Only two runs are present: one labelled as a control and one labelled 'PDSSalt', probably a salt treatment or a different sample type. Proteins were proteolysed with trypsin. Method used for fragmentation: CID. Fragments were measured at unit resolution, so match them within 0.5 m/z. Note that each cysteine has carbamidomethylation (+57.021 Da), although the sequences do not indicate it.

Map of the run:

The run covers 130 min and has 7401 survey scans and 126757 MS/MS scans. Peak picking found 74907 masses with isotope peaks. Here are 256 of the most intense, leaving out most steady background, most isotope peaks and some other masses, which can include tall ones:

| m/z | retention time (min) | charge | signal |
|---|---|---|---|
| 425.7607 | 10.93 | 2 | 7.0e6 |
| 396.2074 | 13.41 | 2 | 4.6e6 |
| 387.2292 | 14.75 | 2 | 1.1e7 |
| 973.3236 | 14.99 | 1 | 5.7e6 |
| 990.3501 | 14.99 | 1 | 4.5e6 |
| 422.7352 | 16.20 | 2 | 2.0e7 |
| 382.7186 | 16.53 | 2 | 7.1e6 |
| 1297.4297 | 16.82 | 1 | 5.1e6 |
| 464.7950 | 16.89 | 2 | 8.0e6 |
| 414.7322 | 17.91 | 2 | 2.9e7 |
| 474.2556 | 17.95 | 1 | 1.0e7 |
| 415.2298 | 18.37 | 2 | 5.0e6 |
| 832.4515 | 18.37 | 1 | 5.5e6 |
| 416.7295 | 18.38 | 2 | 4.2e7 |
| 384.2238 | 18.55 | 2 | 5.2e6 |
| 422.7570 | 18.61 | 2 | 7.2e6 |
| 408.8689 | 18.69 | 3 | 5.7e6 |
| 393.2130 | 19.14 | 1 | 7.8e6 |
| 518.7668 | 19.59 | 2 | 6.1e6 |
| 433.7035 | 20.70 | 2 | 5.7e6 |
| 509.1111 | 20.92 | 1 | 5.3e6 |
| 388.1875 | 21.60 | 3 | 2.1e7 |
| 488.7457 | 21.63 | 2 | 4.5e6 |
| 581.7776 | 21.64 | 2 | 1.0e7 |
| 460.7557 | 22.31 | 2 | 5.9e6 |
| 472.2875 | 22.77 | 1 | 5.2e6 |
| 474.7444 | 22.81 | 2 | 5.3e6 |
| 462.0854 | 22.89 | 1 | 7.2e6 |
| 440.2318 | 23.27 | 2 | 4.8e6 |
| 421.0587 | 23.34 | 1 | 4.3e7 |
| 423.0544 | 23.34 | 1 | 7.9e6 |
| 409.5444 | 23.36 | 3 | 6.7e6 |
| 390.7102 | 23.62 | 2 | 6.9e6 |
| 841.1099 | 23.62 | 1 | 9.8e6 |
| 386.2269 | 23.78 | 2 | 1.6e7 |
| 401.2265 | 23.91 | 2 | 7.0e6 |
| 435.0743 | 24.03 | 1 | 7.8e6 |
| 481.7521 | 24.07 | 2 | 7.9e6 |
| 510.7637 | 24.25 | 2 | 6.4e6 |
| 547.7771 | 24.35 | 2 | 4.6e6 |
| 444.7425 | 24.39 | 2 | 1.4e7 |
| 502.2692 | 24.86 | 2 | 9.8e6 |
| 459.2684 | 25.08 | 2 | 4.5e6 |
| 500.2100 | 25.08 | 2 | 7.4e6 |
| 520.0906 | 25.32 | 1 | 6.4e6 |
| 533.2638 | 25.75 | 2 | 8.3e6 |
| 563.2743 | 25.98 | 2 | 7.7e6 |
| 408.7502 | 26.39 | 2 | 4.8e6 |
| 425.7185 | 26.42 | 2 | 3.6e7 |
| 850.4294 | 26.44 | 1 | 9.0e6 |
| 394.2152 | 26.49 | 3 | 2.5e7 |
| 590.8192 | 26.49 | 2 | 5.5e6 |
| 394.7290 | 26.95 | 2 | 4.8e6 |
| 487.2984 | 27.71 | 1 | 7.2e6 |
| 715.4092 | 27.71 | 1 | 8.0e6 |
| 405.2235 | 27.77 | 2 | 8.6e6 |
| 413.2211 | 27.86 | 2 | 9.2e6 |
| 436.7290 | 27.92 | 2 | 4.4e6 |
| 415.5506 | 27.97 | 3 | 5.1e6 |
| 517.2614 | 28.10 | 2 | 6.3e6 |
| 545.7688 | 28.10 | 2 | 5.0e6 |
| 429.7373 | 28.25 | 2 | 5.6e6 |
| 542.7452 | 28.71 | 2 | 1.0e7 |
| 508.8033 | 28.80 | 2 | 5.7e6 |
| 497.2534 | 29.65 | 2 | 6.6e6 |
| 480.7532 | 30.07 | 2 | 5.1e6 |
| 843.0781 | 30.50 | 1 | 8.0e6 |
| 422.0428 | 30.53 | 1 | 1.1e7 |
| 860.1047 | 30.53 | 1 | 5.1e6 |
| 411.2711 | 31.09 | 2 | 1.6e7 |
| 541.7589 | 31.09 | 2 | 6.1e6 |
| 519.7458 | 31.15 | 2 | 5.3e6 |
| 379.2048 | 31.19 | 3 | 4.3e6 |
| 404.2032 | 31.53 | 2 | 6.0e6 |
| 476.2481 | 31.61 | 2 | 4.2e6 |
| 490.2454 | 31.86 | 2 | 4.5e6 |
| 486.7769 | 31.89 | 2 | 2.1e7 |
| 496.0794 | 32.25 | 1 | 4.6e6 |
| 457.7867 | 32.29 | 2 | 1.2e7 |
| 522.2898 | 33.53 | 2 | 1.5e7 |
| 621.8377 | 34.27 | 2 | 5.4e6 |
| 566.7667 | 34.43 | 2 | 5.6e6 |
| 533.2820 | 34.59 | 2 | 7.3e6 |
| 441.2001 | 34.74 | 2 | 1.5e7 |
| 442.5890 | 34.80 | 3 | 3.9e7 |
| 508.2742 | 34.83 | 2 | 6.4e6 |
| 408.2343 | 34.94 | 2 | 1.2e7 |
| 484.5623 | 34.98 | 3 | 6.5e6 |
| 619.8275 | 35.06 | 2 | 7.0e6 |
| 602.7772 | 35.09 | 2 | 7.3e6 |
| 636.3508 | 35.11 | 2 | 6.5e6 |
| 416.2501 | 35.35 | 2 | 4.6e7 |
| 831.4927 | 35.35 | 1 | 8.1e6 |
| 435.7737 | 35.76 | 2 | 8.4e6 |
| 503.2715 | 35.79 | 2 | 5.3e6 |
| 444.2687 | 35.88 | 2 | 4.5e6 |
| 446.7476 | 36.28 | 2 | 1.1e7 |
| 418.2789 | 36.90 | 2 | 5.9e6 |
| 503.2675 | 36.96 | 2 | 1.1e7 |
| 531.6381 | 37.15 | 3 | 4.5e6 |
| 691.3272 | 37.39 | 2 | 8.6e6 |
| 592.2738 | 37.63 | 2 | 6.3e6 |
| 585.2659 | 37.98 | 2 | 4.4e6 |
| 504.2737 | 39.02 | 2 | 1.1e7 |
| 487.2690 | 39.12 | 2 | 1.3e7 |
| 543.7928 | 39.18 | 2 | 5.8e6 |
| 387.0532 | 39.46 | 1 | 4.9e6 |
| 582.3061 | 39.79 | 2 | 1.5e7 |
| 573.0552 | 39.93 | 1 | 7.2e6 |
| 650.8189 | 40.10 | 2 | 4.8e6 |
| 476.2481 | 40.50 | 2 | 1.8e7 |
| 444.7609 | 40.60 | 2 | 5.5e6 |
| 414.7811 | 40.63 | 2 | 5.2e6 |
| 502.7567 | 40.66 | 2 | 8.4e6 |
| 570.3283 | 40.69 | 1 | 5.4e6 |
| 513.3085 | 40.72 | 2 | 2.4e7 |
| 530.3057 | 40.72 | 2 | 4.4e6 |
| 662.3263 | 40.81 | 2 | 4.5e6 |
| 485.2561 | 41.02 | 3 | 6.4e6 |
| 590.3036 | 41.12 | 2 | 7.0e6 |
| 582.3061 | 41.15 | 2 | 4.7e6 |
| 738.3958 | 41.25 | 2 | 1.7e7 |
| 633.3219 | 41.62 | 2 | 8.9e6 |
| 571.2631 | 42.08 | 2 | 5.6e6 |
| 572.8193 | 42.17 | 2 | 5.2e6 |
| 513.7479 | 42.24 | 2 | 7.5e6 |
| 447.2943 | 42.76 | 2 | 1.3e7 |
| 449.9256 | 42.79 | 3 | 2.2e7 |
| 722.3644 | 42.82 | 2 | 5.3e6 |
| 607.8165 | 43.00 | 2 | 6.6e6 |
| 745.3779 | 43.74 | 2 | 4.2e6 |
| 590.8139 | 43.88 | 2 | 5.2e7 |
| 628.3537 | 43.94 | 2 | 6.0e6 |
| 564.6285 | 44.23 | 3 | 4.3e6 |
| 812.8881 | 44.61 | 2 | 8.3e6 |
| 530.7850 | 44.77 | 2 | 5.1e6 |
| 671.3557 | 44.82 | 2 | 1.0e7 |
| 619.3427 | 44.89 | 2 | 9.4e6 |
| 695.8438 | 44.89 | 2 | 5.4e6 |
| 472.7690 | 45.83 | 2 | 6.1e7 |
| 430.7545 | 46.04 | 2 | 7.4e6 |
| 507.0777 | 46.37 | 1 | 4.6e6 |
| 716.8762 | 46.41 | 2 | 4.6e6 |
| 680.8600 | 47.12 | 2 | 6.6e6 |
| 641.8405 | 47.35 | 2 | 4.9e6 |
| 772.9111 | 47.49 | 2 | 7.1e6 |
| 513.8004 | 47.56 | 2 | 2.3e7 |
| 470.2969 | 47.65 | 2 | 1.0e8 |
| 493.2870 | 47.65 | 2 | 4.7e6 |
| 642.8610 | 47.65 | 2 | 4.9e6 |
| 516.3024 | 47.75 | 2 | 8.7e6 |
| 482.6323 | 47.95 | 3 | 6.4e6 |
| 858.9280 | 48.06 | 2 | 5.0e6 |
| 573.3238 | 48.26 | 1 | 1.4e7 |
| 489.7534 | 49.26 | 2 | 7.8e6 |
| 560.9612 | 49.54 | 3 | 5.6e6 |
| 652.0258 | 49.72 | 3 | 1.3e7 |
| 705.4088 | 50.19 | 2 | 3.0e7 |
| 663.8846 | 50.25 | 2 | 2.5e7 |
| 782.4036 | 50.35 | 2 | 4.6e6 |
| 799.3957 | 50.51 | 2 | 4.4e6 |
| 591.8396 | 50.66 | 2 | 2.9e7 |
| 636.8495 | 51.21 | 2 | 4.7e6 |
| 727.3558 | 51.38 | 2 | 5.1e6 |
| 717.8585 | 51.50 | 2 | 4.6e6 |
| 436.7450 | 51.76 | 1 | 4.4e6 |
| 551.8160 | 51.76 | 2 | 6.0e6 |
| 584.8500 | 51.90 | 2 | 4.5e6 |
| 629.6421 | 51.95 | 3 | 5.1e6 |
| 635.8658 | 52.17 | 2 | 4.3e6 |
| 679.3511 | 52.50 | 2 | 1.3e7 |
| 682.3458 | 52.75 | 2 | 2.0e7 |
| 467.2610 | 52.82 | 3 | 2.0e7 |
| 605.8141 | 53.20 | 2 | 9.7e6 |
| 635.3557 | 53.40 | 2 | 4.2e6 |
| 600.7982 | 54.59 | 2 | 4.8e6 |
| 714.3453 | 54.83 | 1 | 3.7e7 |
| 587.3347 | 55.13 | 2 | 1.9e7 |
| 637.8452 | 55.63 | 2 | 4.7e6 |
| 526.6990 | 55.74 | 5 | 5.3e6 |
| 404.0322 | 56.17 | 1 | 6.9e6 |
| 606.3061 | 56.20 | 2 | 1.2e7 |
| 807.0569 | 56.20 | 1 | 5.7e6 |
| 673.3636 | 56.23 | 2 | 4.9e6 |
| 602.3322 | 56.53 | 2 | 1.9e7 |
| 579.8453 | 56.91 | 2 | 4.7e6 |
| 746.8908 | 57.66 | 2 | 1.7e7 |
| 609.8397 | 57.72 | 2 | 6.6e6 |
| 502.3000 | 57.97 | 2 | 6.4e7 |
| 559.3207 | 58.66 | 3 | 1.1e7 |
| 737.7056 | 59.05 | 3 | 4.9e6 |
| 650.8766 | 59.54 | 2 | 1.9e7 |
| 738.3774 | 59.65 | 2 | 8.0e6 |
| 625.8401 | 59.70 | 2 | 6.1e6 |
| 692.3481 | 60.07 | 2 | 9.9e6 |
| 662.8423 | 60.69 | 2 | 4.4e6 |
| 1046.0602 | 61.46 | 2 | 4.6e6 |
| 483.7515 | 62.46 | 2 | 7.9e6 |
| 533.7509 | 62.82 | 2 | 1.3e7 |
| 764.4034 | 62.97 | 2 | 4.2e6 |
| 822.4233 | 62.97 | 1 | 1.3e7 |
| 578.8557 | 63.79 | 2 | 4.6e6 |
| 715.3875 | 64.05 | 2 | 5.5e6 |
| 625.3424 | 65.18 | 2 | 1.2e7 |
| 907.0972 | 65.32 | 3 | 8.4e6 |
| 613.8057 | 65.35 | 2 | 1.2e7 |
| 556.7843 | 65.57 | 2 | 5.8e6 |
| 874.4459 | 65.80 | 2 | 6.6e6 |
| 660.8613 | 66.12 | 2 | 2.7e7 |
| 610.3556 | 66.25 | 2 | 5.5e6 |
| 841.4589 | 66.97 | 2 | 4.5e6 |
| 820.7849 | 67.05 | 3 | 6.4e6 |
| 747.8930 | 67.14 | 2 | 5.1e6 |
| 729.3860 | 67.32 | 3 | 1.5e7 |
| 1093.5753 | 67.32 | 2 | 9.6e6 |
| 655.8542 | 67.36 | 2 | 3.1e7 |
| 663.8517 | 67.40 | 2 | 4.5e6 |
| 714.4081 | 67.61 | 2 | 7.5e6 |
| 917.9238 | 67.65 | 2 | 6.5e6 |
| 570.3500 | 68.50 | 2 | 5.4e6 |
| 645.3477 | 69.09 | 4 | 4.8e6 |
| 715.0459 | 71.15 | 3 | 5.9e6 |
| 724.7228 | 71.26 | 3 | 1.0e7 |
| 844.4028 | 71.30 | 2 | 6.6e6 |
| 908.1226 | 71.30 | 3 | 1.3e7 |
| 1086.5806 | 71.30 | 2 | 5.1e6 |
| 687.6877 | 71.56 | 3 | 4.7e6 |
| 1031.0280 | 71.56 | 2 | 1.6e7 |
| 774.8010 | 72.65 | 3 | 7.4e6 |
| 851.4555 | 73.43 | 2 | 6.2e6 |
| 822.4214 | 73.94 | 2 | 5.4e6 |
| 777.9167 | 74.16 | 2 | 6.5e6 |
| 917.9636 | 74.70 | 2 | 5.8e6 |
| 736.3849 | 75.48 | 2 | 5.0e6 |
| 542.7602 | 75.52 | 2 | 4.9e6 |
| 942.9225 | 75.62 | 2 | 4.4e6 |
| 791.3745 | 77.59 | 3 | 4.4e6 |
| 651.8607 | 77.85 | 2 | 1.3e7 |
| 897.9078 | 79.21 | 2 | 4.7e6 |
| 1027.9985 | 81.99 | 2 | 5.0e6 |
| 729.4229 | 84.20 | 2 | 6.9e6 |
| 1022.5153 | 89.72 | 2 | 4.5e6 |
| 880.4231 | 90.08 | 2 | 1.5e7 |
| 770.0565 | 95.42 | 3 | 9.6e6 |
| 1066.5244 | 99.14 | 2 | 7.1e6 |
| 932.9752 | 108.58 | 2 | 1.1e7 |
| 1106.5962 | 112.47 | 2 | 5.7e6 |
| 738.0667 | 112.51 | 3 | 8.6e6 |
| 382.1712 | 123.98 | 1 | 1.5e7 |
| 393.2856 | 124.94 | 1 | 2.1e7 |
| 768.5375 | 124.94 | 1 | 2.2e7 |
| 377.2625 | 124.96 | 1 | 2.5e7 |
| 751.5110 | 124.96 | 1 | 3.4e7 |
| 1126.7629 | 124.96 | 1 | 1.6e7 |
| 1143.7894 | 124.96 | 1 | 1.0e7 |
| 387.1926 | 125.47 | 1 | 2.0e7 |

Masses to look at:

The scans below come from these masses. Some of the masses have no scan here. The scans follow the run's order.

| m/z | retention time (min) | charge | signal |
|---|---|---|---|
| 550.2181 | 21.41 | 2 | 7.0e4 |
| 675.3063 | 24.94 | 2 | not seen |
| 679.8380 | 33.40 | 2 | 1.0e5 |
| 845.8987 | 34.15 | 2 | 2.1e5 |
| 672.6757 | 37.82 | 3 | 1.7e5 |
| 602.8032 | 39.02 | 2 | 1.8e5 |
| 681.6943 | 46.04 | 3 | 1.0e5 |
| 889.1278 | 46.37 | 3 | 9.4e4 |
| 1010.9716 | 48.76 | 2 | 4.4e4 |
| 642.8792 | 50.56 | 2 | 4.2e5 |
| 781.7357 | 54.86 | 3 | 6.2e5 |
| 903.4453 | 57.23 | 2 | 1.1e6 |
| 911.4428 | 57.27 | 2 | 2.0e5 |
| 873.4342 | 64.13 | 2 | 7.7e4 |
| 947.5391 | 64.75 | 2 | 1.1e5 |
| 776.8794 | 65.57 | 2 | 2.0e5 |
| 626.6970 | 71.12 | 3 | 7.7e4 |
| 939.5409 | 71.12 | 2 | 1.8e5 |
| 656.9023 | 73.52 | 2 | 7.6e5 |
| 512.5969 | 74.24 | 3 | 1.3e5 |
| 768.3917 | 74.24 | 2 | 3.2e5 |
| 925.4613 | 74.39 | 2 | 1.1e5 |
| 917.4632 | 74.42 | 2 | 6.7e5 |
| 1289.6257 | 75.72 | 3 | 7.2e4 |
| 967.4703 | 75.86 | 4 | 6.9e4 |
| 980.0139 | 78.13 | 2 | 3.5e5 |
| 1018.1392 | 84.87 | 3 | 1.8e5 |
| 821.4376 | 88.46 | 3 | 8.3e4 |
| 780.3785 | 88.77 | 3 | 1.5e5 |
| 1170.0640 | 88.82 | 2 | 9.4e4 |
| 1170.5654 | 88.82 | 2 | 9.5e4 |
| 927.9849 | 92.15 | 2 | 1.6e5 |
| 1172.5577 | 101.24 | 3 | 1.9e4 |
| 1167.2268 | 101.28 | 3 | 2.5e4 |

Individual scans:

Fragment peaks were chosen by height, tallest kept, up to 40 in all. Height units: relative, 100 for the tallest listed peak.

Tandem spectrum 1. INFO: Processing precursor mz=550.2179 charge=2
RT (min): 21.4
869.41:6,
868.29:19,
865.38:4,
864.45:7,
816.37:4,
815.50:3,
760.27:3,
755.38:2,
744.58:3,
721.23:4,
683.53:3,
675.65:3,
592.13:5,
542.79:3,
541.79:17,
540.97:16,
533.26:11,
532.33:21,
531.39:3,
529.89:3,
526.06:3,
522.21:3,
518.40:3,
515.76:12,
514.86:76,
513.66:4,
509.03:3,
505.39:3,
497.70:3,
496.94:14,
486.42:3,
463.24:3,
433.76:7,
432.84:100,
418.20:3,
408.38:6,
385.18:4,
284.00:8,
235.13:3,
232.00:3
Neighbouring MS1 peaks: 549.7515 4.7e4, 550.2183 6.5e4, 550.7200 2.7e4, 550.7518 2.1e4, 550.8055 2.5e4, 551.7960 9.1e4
Rank 1: ACFEECQR (80%); anything else (20%)
Matched peaks: 463.24 y_3; 592.13 y_4; 721.23 y_5; 868.29 y_6; 514.86 y_7^2; 232.00 b_2; 540.97 p-H2O^2; 869.41 y_6 13C

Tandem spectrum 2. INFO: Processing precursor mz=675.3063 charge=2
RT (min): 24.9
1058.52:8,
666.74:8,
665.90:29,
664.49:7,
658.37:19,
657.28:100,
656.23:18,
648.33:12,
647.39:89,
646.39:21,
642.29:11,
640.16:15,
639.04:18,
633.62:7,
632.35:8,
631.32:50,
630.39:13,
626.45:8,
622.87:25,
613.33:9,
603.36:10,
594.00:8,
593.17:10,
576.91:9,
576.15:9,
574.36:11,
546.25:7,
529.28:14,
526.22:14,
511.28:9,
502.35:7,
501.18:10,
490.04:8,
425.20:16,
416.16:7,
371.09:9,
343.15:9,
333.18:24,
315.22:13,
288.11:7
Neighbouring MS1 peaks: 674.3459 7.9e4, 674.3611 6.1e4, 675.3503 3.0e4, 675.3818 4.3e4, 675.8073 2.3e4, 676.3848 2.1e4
Rank 1: TDEDDVTASTPAK (90%)
Matched peaks: 315.22 y_3; 416.16 y_4; 574.36 y_6; 288.11 y_6^2; 576.15 b_5; 657.28 b_6-H2O; 658.37 b_6-H2O 13C

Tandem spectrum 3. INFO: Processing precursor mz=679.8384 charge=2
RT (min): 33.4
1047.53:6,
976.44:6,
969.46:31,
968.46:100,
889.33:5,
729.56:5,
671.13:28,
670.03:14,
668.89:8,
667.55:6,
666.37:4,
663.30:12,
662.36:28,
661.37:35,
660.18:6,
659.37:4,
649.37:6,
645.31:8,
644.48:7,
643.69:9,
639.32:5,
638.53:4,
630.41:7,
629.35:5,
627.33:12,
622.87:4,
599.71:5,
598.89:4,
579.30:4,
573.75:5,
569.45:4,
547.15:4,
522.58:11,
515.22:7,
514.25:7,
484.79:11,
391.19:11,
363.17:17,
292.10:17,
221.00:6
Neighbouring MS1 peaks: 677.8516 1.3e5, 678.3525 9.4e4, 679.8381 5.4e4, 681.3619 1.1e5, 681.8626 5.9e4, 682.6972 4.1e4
Rank 1: YGAVPAADAEPAAR (90%)
Matched peaks: 968.46 y_10; 484.79 y_10^2; 221.00 b_2; 292.10 b_3; 391.19 b_4; 630.41 b_7; 363.17 a_4; 671.13 p-H2O^2; 969.46 y_10 13C

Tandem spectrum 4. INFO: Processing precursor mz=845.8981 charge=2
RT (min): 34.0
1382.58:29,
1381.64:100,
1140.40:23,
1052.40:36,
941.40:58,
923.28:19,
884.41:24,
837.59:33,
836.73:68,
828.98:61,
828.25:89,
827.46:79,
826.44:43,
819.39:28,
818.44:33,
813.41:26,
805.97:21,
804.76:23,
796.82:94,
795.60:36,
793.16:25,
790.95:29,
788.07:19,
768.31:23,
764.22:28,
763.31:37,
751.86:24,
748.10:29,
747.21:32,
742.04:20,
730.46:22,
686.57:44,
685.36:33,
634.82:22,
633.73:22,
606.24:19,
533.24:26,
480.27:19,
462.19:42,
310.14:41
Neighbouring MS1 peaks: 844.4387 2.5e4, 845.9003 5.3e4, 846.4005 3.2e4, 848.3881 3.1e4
Rank 1: (pyro)-QPIGTAAQGSEDKDYK (99%)
Matched peaks: 310.14 y_2; 884.41 y_7; 941.40 y_8; 1140.40 y_10; 606.24 y_11^2; 685.36 y_13^2; 742.04 y_14^2; 480.27 b_5; 633.73 b_13^2; 1381.64 b_14; 923.28 y_8-H2O; 462.19 b_5-H2O; 533.24 b_6-H2O; 836.73 p-H2O^2; 1382.58 b_14 13C

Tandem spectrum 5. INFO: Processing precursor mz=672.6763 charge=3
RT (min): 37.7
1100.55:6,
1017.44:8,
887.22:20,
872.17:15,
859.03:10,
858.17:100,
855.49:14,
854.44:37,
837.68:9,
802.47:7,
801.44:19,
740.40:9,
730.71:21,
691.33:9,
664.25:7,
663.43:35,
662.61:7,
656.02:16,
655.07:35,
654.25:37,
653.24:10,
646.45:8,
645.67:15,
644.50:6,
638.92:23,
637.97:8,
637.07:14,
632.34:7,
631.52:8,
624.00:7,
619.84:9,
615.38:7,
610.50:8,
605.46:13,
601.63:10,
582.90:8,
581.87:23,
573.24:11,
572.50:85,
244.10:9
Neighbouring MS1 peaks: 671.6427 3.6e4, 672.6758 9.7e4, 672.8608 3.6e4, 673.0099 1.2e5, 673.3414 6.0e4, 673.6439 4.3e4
Rank 1: SDVPSAPSHNAVGGPASQLPK (90%)
Matched peaks: 244.10 y_2; 740.40 y_7; 854.44 y_9; 730.71 y_15^2; 858.17 y_18^2; 605.46 y_19^3; 654.25 b_7; 581.87 b_12^2; 610.50 b_13^2; 638.92 b_14^2; 887.22 b_19^2; 572.50 y_5 or y_18^3; 573.24 b_12-NH3^2 or b_12-H2O^2; 855.49 y_9 13C

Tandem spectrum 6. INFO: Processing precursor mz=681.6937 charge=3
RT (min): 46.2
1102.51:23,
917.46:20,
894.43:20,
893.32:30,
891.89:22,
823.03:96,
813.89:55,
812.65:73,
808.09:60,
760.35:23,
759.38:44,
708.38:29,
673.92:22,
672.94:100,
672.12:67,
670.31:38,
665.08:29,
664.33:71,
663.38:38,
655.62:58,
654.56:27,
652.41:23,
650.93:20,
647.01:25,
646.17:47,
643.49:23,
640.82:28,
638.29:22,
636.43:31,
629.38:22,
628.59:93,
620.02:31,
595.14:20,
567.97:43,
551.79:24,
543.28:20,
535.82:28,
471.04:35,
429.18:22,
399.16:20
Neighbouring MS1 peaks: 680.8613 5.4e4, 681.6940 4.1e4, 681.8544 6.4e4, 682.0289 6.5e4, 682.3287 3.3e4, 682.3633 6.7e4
Rank 1: GNKVPLYGSGPTLMAQPAGGK (90%)
Matched peaks: 429.18 y_5; 628.59 y_7; 759.38 y_8; 636.43 y_14^2; 823.03 y_17^2; 399.16 b_4; 708.38 b_14^2; 808.09 b_16^2; 891.89 b_18^2; 535.82 y_11^2 or b_11^2; 760.35 y_8 13C

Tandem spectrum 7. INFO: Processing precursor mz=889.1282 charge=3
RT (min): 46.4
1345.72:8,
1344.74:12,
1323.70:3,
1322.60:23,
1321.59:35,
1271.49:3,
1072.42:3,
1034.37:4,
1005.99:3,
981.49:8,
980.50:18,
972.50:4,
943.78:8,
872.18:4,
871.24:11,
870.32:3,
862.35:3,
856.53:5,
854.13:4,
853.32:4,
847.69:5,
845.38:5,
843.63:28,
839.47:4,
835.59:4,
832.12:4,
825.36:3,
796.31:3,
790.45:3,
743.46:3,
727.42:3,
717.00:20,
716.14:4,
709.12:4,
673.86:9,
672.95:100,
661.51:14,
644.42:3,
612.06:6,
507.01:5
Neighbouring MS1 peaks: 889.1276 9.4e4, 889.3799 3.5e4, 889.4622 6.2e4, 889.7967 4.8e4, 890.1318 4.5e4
Rank 1: KVEVEAAPEPEAAPPAVPAAEPEAPAK (90%)
Matched peaks: 980.50 y_10; 1344.74 y_14; 672.95 y_14^2; 727.42 b_7; 1321.59 b_13; 661.51 b_13^2; 843.63 b_17^2; 981.49 y_10 13C; 1322.60 b_13 13C; 1345.72 y_14 13C

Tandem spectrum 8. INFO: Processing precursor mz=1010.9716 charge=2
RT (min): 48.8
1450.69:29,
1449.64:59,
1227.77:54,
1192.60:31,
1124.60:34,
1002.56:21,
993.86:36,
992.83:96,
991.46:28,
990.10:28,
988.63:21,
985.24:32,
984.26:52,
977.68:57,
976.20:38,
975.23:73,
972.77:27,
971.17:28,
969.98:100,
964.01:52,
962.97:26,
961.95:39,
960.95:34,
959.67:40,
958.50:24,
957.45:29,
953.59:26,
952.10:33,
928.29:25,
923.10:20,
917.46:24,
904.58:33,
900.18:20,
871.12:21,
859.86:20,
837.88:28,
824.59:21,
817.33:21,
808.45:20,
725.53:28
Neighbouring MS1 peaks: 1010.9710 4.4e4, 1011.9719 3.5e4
Rank 1: NVGVSDPDIFYTDQHGTR (90%)
Matched peaks: 977.68 y_8; 1124.60 y_9; 1449.64 y_12; 725.53 y_12^2; 904.58 y_16^2; 1450.69 y_12 13C

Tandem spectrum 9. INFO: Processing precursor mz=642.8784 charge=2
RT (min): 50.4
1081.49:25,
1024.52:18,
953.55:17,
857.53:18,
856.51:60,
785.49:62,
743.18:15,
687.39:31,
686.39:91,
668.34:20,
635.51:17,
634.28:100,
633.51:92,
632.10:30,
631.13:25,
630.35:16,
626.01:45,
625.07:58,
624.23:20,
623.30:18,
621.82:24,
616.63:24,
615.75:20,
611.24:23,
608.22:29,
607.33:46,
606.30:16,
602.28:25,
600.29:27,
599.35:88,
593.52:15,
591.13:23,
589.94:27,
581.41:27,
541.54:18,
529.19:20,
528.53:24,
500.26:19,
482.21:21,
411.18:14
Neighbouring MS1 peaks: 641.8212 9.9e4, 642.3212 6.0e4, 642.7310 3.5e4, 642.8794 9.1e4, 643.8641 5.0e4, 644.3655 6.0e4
Rank 1: VETVAVSPTILR (99%)
Matched peaks: 686.39 y_6; 785.49 y_7; 856.51 y_8; 593.52 y_11^2; 500.26 b_5; 411.18 b_4-H2O; 482.21 b_5-H2O; 668.34 b_7-H2O; 581.41 y_5-H2O or b_6-H2O; 599.35 y_5 or b_6; 634.28 p-H2O^2; 687.39 y_6 13C; 857.53 y_8 13C

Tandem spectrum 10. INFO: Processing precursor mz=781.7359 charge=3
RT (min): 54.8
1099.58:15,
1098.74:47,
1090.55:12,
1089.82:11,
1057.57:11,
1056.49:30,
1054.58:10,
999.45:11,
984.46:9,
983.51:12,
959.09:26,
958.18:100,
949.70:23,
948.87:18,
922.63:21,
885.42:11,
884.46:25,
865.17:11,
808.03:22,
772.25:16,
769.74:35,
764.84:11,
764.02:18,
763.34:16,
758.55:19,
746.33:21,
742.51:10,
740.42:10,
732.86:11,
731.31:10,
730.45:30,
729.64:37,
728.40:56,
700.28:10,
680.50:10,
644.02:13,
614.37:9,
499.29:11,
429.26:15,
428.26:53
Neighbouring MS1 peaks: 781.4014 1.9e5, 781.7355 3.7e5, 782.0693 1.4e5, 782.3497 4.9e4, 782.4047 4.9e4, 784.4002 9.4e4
Rank 1: unidentified

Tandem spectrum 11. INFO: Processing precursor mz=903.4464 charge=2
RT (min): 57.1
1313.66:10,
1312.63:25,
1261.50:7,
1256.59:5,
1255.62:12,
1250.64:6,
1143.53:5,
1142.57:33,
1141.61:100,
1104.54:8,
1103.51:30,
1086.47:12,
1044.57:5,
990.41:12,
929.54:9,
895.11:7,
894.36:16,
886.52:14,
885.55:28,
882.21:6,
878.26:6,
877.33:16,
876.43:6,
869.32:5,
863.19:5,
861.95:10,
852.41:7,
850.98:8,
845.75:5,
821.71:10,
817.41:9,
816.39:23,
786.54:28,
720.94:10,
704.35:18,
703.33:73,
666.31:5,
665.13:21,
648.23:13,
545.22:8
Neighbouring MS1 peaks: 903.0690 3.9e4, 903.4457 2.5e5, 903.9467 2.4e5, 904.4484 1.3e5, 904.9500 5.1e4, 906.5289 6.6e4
Rank 1: YAMQGNPDLIGTGALER (99%)
Matched peaks: 545.22 y_5; 703.33 y_7; 816.39 y_8; 929.54 y_9; 1044.57 y_10; 1141.61 y_11; 1255.62 y_12; 1312.63 y_13; 720.94 y_14^2; 786.54 y_15^2; 665.13 b_6; 877.33 b_8; 990.41 b_9; 1103.51 b_10; 1261.50 b_12; 648.23 b_6-NH3; 1086.47 b_10-NH3; 894.36 p-H2O^2; 666.31 b_6 13C; 704.35 y_7 13C; 817.41 y_8 13C; 878.26 b_8 13C; 1104.54 b_10 13C; 1142.57 y_11 13C; 1256.59 y_12 13C; 1313.66 y_13 13C

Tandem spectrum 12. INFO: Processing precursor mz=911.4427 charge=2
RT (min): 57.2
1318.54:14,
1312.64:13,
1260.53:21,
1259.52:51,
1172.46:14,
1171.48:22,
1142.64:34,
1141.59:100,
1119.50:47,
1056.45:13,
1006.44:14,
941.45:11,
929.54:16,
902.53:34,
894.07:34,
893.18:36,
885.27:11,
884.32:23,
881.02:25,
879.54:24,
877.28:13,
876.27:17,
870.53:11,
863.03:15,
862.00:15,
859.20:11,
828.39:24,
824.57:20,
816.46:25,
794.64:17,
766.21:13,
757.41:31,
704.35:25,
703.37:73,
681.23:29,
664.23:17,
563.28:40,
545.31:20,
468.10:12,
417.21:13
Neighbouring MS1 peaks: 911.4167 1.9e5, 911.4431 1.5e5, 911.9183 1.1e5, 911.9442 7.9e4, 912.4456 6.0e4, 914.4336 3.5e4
Relative to scan 11, this peptide measures about 15.99 Da heavier. The peaks in common include scan 11's y_5, y_7, y_8, y_9, y_11 and y_13. Moved by the same mass, divided by the ion's charge: scan 11's b_6 to 681.23, b_9 to 1006.44, b_10 to 1119.50, y_15^2 to 794.64.
Rank 1: YAM(ox)QGNPDLIGTGALER (99%)
Matched peaks: 417.21 y_3; 545.31 y_5; 703.37 y_7; 816.46 y_8; 929.54 y_9; 1141.59 y_11; 1312.64 y_13; 794.64 y_15^2; 681.23 b_6; 1006.44 b_9; 1119.50 b_10; 664.23 b_6-NH3; 876.27 b_8-NH3; 1259.52 b_12-H2O; 902.53 p-H2O^2; 704.35 y_7 13C; 1142.64 y_11 13C

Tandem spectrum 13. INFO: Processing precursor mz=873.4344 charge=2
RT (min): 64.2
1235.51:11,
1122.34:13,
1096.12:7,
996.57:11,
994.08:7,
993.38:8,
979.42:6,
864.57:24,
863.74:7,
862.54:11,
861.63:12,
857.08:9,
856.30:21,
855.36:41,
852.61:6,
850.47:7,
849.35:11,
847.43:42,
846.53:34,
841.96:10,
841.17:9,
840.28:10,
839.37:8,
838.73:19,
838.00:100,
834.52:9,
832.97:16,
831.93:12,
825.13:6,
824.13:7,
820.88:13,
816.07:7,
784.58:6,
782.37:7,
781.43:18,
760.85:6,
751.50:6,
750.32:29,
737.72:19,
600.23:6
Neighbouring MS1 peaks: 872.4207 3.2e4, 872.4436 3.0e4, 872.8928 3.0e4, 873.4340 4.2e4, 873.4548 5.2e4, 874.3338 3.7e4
Rank 1: ALVNLLEDQPTEEM(ox)K (90%)
Matched peaks: 750.32 y_6; 993.38 y_8; 1122.34 y_9; 1235.51 y_10; 781.43 y_13^2; 838.00 y_14^2; 996.57 b_9; 979.42 b_9-NH3; 864.57 p-H2O^2; 751.50 y_6 13C

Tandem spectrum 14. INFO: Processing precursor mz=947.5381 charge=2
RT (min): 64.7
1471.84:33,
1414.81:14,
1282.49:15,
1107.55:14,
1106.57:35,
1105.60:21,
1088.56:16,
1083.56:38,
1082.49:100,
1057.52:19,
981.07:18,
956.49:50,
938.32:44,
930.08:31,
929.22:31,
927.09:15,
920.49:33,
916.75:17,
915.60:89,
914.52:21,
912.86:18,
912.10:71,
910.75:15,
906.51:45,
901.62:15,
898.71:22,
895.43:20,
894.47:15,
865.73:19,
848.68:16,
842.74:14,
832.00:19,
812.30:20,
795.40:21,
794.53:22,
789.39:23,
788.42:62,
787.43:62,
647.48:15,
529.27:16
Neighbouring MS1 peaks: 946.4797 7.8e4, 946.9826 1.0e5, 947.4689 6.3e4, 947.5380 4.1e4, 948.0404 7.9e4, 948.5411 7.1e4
Rank 1: LPLVGPM(ox)LTPPVSATSVAK (90%)
Matched peaks: 956.49 y_10; 1057.52 y_11; 529.27 y_11^2; 1414.81 y_14; 1471.84 y_15; 842.74 y_17^2; 920.49 b_9-H2O

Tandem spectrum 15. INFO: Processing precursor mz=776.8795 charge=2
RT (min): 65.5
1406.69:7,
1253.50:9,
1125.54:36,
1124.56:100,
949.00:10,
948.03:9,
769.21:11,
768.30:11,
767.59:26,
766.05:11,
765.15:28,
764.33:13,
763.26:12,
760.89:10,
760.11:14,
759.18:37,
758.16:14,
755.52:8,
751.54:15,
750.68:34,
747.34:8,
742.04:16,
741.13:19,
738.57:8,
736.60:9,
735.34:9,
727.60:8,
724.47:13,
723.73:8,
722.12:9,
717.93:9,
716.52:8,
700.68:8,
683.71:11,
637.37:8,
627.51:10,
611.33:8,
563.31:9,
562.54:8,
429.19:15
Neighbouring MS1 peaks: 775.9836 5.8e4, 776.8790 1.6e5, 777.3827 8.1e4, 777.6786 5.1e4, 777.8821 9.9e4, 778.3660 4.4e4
Rank 1: GELEPEQAYELFK (90%)
Matched peaks: 1124.56 y_9; 1253.50 y_10; 627.51 y_10^2; 429.19 b_4; 1406.69 b_12; 637.37 b_6-H2O; 755.52 a_7; 1125.54 y_9 13C

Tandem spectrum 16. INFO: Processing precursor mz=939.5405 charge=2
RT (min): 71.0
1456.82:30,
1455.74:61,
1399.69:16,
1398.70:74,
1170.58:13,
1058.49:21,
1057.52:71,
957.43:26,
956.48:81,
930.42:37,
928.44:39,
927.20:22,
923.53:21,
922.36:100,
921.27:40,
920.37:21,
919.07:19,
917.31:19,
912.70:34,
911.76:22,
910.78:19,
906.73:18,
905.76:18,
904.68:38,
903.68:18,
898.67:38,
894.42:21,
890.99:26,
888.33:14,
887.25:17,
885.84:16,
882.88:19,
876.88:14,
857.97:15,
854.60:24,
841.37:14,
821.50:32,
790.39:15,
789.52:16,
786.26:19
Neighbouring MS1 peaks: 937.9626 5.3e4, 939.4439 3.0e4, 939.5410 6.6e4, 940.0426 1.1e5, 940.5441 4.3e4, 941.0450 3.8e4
Compared with scan 14, the neutral mass is about 16.00 Da lighter. Shared peaks include scan 14's y_10 and y_11. Shifted by that mass: scan 14's y_14 to 1398.70, y_15 to 1455.74.
Rank 1: LPLVGPMLTPPVSATSVAK (90%)
Matched peaks: 956.48 y_10; 1057.52 y_11; 1170.58 y_12; 1398.70 y_14; 1455.74 y_15; 882.88 y_18^2; 821.50 b_8; 922.36 b_9; 930.42 p-H2O^2; 923.53 b_9 13C; 957.43 y_10 13C; 1058.49 y_11 13C; 1399.69 y_14 13C; 1456.82 y_15 13C

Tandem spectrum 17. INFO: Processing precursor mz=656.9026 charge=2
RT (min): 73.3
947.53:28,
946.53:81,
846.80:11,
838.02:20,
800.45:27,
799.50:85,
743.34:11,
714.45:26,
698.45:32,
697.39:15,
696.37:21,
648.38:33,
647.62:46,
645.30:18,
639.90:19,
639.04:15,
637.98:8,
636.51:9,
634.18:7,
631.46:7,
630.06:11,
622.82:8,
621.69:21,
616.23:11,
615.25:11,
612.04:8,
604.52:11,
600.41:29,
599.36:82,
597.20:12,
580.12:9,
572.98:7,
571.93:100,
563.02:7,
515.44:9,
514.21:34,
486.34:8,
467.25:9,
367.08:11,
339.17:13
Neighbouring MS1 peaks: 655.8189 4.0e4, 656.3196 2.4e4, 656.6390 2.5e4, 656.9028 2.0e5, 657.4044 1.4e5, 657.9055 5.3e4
Rank 1: LGPVFTVPILTR (99%)
Matched peaks: 599.36 y_5; 698.45 y_6; 799.50 y_7; 946.53 y_8; 571.93 y_10^2; 367.08 b_4; 514.21 b_5; 615.25 b_6; 714.45 b_7; 563.02 y_10-H2O^2; 696.37 b_7-H2O; 339.17 a_4; 486.34 a_5; 647.62 p-H2O^2; 600.41 y_5 13C; 800.45 y_7 13C; 947.53 y_8 13C

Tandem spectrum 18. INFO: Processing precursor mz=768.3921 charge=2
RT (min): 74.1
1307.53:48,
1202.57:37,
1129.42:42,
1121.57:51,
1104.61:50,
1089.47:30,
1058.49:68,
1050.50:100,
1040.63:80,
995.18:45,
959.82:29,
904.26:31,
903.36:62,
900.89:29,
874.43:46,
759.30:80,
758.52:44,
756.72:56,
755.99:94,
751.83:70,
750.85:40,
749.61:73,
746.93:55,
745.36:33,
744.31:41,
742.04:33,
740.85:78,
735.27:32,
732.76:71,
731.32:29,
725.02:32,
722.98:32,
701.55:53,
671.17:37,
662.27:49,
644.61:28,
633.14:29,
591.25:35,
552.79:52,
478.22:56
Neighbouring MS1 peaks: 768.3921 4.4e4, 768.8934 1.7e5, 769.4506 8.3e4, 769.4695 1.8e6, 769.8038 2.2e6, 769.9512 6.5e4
Rank 1: VEADAFQLALAEMK (99%)
Matched peaks: 478.22 y_4; 591.25 y_5; 662.27 y_6; 903.36 y_8; 1050.50 y_9; 1121.57 y_10; 1307.53 y_12; 633.14 b_6; 874.43 b_8; 1058.49 b_10; 759.30 p-H2O^2; 904.26 y_8 13C

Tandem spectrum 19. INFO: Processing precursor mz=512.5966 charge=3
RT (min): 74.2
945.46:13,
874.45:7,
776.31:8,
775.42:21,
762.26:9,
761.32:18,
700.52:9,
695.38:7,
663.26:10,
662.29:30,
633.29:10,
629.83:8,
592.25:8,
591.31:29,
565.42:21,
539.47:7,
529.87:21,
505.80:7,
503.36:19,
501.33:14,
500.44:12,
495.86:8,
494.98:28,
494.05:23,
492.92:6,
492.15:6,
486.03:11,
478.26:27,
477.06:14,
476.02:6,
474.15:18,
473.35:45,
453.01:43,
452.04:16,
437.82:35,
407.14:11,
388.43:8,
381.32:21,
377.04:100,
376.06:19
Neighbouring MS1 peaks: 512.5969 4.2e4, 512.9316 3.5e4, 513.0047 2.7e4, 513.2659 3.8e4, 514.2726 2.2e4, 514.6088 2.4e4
The same neutral mass as scan 18, at another charge and at about the same time. Recurring here: that scan's b_6, b_8, y_4, y_5 and y_6.
Rank 1: VEADAFQLALAEMK (99%)
Matched peaks: 407.14 y_3; 478.26 y_4; 591.31 y_5; 662.29 y_6; 775.42 y_7; 388.43 y_7^2; 633.29 b_6; 761.32 b_7; 381.32 b_7^2; 874.45 b_8; 437.82 b_8^2; 945.46 b_9; 473.35 b_9^2; 529.87 b_10^2; 565.42 b_11^2; 629.83 b_12^2; 695.38 b_13^2; 592.25 y_5 13C; 663.26 y_6 13C; 762.26 b_7 13C; 776.31 y_7 13C

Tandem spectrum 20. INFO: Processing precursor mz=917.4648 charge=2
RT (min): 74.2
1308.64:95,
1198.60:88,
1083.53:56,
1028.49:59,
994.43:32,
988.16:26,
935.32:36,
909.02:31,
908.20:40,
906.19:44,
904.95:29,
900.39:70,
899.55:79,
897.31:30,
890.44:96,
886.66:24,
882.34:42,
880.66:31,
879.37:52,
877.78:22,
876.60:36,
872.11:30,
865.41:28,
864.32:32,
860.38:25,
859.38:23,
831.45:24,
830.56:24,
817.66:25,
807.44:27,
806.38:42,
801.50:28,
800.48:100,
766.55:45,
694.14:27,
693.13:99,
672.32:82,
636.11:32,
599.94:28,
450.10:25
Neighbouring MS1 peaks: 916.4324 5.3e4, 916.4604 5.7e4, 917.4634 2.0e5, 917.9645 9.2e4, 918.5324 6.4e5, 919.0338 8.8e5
Rank 1: (ac)-MEFWGLEVKPNQSVK (99%)
Matched peaks: 672.32 y_6; 800.48 y_7; 899.55 y_8; 1028.49 y_9; 1198.60 y_11; 599.94 y_11^2; 766.55 y_13^2; 450.10 b_3; 636.11 b_4; 693.13 b_5; 806.38 b_6; 935.32 b_7; 908.20 p-H2O^2; 694.14 b_5 13C; 801.50 y_7 13C; 807.44 b_6 13C

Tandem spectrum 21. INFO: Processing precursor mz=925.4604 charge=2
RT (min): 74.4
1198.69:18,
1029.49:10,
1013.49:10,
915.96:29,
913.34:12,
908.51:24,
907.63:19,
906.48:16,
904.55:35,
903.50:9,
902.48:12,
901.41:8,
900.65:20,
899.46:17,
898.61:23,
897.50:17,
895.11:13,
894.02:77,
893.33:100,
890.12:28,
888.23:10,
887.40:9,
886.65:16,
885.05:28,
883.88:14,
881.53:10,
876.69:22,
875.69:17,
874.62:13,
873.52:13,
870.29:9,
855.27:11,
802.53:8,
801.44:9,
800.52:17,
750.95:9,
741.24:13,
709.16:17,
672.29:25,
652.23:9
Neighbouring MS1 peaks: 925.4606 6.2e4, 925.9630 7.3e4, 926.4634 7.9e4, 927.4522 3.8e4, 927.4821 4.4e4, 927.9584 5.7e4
Against scan 20, this peptide measures about 15.99 Da heavier. Shared peaks include that scan's y_6, y_7, y_8 and y_11. Moved by the same mass: that scan's b_4 to 652.23, b_5 to 709.16.
Rank 1: (ac)-M(ox)EFWGLEVKPNQSVK (90%)
Matched peaks: 672.29 y_6; 800.52 y_7; 899.46 y_8; 1198.69 y_11; 652.23 b_4; 709.16 b_5; 801.44 y_7 13C

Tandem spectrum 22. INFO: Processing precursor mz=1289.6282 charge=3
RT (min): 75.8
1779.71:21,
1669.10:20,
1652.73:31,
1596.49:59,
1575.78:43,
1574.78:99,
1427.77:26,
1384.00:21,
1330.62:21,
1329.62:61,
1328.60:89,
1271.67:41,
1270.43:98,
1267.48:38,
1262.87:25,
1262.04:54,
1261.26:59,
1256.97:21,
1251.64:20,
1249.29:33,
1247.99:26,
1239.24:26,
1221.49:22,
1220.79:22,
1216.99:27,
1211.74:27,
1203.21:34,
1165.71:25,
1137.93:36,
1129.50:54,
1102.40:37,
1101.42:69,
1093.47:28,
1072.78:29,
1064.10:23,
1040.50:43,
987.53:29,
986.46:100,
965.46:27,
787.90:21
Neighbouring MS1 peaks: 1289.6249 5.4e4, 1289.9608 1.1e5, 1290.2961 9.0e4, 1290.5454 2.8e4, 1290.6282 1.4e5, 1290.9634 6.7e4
Rank 1: VPIPNTNTQGAQSDNDPNNTTIFVGGLDPNVTEDALK (90%)
Matched peaks: 986.46 y_9; 1101.42 y_10; 1328.60 y_13; 1427.77 y_14; 1574.78 y_15; 787.90 y_15^2; 1165.71 y_22^2; 1779.71 y_34^2; 965.46 b_9; 1093.47 b_11; 1221.49 b_12; 1652.73 b_16; 1220.79 b_23^2; 1270.43 b_24^2; 1384.00 b_27^2; 1596.49 b_31^2; 1137.93 b_22-H2O^2; 1211.74 b_23-H2O^2; 1261.26 b_24-H2O^2; 987.53 y_9 13C; 1102.40 y_10 13C; 1329.62 y_13 13C; 1575.78 y_15 13C

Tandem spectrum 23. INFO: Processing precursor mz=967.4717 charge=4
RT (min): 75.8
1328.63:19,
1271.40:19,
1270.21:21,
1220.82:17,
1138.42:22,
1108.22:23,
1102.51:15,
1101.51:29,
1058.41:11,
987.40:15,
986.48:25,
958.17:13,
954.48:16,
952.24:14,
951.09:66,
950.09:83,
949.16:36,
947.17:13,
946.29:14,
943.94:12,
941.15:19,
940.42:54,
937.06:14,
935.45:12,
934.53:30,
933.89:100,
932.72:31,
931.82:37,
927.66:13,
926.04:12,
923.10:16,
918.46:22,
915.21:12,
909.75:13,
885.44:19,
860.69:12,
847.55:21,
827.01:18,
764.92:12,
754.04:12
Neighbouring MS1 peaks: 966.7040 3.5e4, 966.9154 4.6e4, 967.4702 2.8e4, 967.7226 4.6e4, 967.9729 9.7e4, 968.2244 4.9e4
The same neutral mass as scan 22, in a different charge state and at about the same time. Recurring here: scan 22's b_23^2, b_24^2, y_9, y_10 and y_13.
Rank 1: VPIPNTNTQGAQSDNDPNNTTIFVGGLDPNVTEDALK (60%); anything else (40%)
Matched peaks: 986.48 y_9; 1101.51 y_10; 1328.63 y_13; 1108.22 y_21^2; 1220.82 b_23^2; 1270.21 b_24^2; 987.40 y_9 13C; 1102.51 y_10 13C

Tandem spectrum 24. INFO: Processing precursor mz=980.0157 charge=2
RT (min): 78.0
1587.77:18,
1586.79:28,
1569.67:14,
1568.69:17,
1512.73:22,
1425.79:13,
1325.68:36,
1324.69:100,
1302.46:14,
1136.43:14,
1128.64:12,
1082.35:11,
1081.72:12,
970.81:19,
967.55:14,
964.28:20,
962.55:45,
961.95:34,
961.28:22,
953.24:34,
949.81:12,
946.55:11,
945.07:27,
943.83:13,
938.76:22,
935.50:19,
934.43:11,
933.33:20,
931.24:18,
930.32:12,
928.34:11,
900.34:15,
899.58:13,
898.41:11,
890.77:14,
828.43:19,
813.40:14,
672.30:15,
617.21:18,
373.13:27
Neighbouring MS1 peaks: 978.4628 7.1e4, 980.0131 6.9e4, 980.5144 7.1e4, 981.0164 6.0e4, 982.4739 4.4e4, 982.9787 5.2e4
Rank 1: FDALSTPVNWGVSIVPEK (99%)
Matched peaks: 373.13 y_3; 672.30 y_6; 828.43 y_8; 1128.64 y_10; 1324.69 y_12; 1425.79 y_13; 1512.73 y_14; 1586.79 b_15; 617.21 b_6-H2O; 928.34 b_9-NH3; 1568.69 b_15-H2O; 813.40 b_8-H2O or y_15^2; 970.81 p-H2O^2; 1325.68 y_12 13C; 1569.67 b_15-H2O 13C; 1587.77 b_15 13C

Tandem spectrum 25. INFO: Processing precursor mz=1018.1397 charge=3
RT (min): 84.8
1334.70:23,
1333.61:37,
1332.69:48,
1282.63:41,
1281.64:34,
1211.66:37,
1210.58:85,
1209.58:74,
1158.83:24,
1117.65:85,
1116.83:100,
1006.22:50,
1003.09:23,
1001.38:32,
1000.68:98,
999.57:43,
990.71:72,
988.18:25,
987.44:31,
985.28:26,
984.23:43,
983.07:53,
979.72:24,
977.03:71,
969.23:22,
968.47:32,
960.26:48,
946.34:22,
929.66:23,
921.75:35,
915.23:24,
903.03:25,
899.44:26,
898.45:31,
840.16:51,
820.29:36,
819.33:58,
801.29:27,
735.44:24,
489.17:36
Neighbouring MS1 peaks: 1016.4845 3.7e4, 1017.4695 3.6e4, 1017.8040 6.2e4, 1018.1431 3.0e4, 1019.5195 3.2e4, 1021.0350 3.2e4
Rank 1: MGTRFASWDNPGLCTAETAGGAPAGVAVCK (35%); anything else (65%)
Matched peaks: 801.29 y_8; 929.66 y_10; 1158.83 y_13; 1001.38 y_21^2; 1210.58 b_24^2; 968.47 y_11-H2O

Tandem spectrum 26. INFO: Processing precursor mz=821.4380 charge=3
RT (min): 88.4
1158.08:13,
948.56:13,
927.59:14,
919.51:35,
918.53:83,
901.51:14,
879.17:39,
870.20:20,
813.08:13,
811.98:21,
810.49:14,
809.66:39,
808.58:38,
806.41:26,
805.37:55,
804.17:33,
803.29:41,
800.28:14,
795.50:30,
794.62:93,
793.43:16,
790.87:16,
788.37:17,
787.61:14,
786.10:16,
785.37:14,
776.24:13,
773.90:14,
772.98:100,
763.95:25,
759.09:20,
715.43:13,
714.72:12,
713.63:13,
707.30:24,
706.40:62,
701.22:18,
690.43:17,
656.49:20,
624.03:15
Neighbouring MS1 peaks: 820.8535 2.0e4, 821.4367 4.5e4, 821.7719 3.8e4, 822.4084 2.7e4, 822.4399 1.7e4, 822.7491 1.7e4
Rank 1: SLTNDVTVADTVTNIIVPTFDVK (60%); anything else (40%)
Matched peaks: 706.40 y_6; 805.37 y_7; 918.53 y_8; 624.03 y_11^2; 772.98 b_15^2; 879.17 b_17^2; 927.59 b_18^2; 788.37 y_7-NH3; 763.95 b_15-H2O^2; 870.20 b_17-H2O^2; 901.51 b_9 or y_8-NH3; 707.30 y_6 13C; 806.41 y_7 13C; 919.51 y_8 13C

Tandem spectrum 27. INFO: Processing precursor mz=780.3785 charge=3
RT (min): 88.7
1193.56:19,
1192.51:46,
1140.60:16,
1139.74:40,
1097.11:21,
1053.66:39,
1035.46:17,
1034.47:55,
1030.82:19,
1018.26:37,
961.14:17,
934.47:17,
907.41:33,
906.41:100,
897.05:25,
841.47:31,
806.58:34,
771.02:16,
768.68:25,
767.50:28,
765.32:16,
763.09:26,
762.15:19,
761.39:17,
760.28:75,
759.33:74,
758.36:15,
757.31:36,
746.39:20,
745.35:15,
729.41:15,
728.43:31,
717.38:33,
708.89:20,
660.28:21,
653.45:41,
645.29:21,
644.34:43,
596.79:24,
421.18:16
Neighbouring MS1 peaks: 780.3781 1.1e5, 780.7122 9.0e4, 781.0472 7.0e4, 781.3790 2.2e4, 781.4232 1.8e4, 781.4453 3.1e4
Rank 1: ASFLQNLCEELQFDPELASK (90%)
Matched peaks: 644.34 y_6; 759.33 y_7; 906.41 y_8; 1034.47 y_9; 961.14 y_16^2; 934.47 b_8; 1192.51 b_10; 596.79 b_10^2; 653.45 b_11^2; 717.38 b_12^2; 1018.26 b_17^2; 1053.66 b_18^2; 1097.11 b_19^2; 757.31 b_7-NH3; 746.39 a_7; 897.05 y_15^2 or b_15^2; 645.29 y_6 13C; 758.36 b_7-NH3 13C; 907.41 y_8 13C; 1193.56 b_10 13C

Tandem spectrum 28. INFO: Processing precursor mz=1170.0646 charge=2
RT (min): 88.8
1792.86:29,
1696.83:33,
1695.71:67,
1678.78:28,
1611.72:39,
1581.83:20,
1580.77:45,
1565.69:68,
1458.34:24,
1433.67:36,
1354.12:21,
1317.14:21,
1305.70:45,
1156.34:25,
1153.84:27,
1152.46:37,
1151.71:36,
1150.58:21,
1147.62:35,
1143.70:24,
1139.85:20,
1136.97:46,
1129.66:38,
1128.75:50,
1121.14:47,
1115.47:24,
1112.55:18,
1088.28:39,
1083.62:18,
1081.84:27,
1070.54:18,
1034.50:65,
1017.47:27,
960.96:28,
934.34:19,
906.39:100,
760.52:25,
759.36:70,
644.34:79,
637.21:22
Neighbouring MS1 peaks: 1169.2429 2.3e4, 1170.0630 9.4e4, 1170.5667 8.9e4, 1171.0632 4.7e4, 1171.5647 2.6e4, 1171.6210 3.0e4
The same neutral mass as scan 27, in a different charge state and at about the same time. Shared peaks include that scan's b_8, y_6, y_7, y_8, y_9 and y_16^2.
Rank 1: ASFLQNLCEELQFDPELASK (99%)
Matched peaks: 644.34 y_6; 759.36 y_7; 906.39 y_8; 1034.50 y_9; 1147.62 y_10; 1565.69 y_13; 1678.78 y_14; 960.96 y_16^2; 934.34 b_8; 1305.70 b_11; 1433.67 b_12; 1580.77 b_13; 1695.71 b_14; 1017.47 y_9-NH3 or y_17^2; 1792.86 y_15 or b_15; 760.52 y_7 13C; 1581.83 b_13 13C; 1696.83 b_14 13C

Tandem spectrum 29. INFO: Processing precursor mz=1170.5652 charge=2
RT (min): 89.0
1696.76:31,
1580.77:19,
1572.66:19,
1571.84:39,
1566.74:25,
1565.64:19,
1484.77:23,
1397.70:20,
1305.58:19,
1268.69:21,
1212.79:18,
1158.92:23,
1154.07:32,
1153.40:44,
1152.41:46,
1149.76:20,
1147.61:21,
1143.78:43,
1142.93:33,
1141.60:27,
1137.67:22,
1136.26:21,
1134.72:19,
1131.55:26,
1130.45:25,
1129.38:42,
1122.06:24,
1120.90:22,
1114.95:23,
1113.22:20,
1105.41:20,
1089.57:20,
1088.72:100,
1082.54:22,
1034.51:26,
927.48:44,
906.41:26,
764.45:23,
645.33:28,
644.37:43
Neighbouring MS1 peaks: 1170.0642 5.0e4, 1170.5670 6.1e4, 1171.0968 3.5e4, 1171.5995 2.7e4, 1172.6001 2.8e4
Rank 1: ASFLQNLCEELQFDPELASK picked at isotope +1 (90%)
Matched peaks: 644.37 y_6; 906.41 y_8; 1034.51 y_9; 1147.61 y_10; 1565.64 y_13; 1134.72 y_19^2; 1305.58 b_11; 1580.77 b_13

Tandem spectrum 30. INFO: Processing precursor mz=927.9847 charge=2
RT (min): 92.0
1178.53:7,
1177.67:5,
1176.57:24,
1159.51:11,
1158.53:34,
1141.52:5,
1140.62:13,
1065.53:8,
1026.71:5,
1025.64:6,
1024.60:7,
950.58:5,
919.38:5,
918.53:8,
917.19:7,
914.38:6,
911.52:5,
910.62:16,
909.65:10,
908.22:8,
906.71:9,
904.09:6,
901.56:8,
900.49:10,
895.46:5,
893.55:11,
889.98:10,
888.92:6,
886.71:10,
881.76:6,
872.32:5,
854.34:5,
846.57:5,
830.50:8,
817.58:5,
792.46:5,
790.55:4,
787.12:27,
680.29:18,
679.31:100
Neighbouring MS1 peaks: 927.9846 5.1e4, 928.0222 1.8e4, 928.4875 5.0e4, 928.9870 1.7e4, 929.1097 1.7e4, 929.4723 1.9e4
Rank 1: EFSLSLLDGTLPPYFR (90%)
Matched peaks: 679.31 y_5; 792.46 y_6; 893.55 y_7; 950.58 y_8; 1065.53 y_9; 1178.53 y_10; 790.55 b_7; 1176.57 b_11; 1158.53 b_11-H2O; 680.29 y_5 13C; 1159.51 b_11-H2O 13C; 1177.67 b_11 13C

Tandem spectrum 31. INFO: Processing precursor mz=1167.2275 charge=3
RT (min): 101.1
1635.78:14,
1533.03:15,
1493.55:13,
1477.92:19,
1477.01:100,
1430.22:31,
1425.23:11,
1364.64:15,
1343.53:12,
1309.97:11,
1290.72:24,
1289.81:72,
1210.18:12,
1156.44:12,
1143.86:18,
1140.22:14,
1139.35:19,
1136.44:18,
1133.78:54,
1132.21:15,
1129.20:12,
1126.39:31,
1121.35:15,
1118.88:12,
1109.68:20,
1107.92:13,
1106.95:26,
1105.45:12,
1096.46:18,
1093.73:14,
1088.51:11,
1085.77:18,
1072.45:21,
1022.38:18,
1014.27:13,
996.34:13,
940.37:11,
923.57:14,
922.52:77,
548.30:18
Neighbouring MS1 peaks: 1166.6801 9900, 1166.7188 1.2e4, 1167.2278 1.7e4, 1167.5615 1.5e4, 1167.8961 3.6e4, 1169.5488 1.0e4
Rank 1: LVLVDTPLAPYFSECITSEDLDDMNIEIMR (50%); LVLVDTPLAPYFSECLTSEDLDDMNIEIMR (10%); anything else (40%)
Leucine and isoleucine cannot be told apart here.
Matched peaks (first sequence): 548.30 y_4; 1136.44 y_9; 1364.64 y_11; 1493.55 y_12; 1085.77 y_18^2; 1289.81 y_21^2; 1430.22 y_24^2; 922.52 b_9; 1126.39 b_20^2; 1477.01 b_26^2; 923.57 b_9 13C

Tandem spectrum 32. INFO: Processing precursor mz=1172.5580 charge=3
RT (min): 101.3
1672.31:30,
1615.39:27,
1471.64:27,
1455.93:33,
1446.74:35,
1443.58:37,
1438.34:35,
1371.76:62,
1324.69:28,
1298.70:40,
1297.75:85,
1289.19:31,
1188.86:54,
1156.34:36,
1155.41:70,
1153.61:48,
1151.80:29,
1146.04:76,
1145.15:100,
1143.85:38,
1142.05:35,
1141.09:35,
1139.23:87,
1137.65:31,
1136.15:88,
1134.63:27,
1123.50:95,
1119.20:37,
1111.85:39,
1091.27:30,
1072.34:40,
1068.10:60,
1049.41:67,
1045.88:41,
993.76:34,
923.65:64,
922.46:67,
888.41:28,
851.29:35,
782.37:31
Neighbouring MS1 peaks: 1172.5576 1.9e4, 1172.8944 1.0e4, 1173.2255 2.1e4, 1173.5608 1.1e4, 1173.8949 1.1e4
Rank 1: LVLVDTPLAPYFSECITSEDLDDM(ox)NIEIMR (40%); LVLVDTPLAPYFSECLTSEDLDDMNIEIM(ox)R (10%); LVLVDTPLAPYFSECLTSEDLDDM(ox)NIEIMR (10%); anything else (40%)
Matched peaks (first sequence): 1438.34 y_24^2; 851.29 b_8; 922.46 y_7 or b_9; 1297.75 b_23^2 or y_21^2

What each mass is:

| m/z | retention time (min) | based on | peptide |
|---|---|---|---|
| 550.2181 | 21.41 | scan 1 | ACFEECQR (uncertain) |
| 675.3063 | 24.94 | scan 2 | TDEDDVTASTPAK |
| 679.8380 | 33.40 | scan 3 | YGAVPAADAEPAAR |
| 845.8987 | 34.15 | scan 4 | (pyro)-QPIGTAAQGSEDKDYK |
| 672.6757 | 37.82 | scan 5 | SDVPSAPSHNAVGGPASQLPK |
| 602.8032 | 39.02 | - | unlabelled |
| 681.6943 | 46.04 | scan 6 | GNKVPLYGSGPTLMAQPAGGK |
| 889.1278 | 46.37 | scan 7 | KVEVEAAPEPEAAPPAVPAAEPEAPAK |
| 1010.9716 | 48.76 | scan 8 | NVGVSDPDIFYTDQHGTR |
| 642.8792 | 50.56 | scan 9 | VETVAVSPTILR |
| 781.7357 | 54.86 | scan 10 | unlabelled |
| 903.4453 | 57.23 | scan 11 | YAMQGNPDLIGTGALER |
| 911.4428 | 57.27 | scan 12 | YAM(ox)QGNPDLIGTGALER |
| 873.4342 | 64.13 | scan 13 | ALVNLLEDQPTEEM(ox)K |
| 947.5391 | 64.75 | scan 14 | LPLVGPM(ox)LTPPVSATSVAK |
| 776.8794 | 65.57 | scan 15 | GELEPEQAYELFK |
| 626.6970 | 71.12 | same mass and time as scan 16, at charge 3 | LPLVGPMLTPPVSATSVAK |
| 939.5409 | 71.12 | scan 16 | LPLVGPMLTPPVSATSVAK |
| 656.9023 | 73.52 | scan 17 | LGPVFTVPILTR |
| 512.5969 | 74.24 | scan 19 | VEADAFQLALAEMK |
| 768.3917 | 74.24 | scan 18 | VEADAFQLALAEMK |
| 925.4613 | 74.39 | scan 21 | (ac)-M(ox)EFWGLEVKPNQSVK |
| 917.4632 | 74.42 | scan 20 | (ac)-MEFWGLEVKPNQSVK |
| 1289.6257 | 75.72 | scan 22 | VPIPNTNTQGAQSDNDPNNTTIFVGGLDPNVTEDALK |
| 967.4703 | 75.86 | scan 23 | VPIPNTNTQGAQSDNDPNNTTIFVGGLDPNVTEDALK (uncertain) |
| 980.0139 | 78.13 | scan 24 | FDALSTPVNWGVSIVPEK |
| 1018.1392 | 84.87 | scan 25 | MGTRFASWDNPGLCTAETAGGAPAGVAVCK (only a guess) |
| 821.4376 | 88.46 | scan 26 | SLTNDVTVADTVTNIIVPTFDVK (uncertain) |
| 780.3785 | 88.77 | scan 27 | ASFLQNLCEELQFDPELASK |
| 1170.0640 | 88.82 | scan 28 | ASFLQNLCEELQFDPELASK |
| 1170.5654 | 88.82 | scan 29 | ASFLQNLCEELQFDPELASK picked at isotope +1 |
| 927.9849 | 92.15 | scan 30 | EFSLSLLDGTLPPYFR |
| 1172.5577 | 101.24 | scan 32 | LVLVDTPLAPYFSECITSEDLDDM(ox)NIEIMR (only a guess) |
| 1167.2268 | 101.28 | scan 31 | LVLVDTPLAPYFSECITSEDLDDMNIEIMR (only a guess) |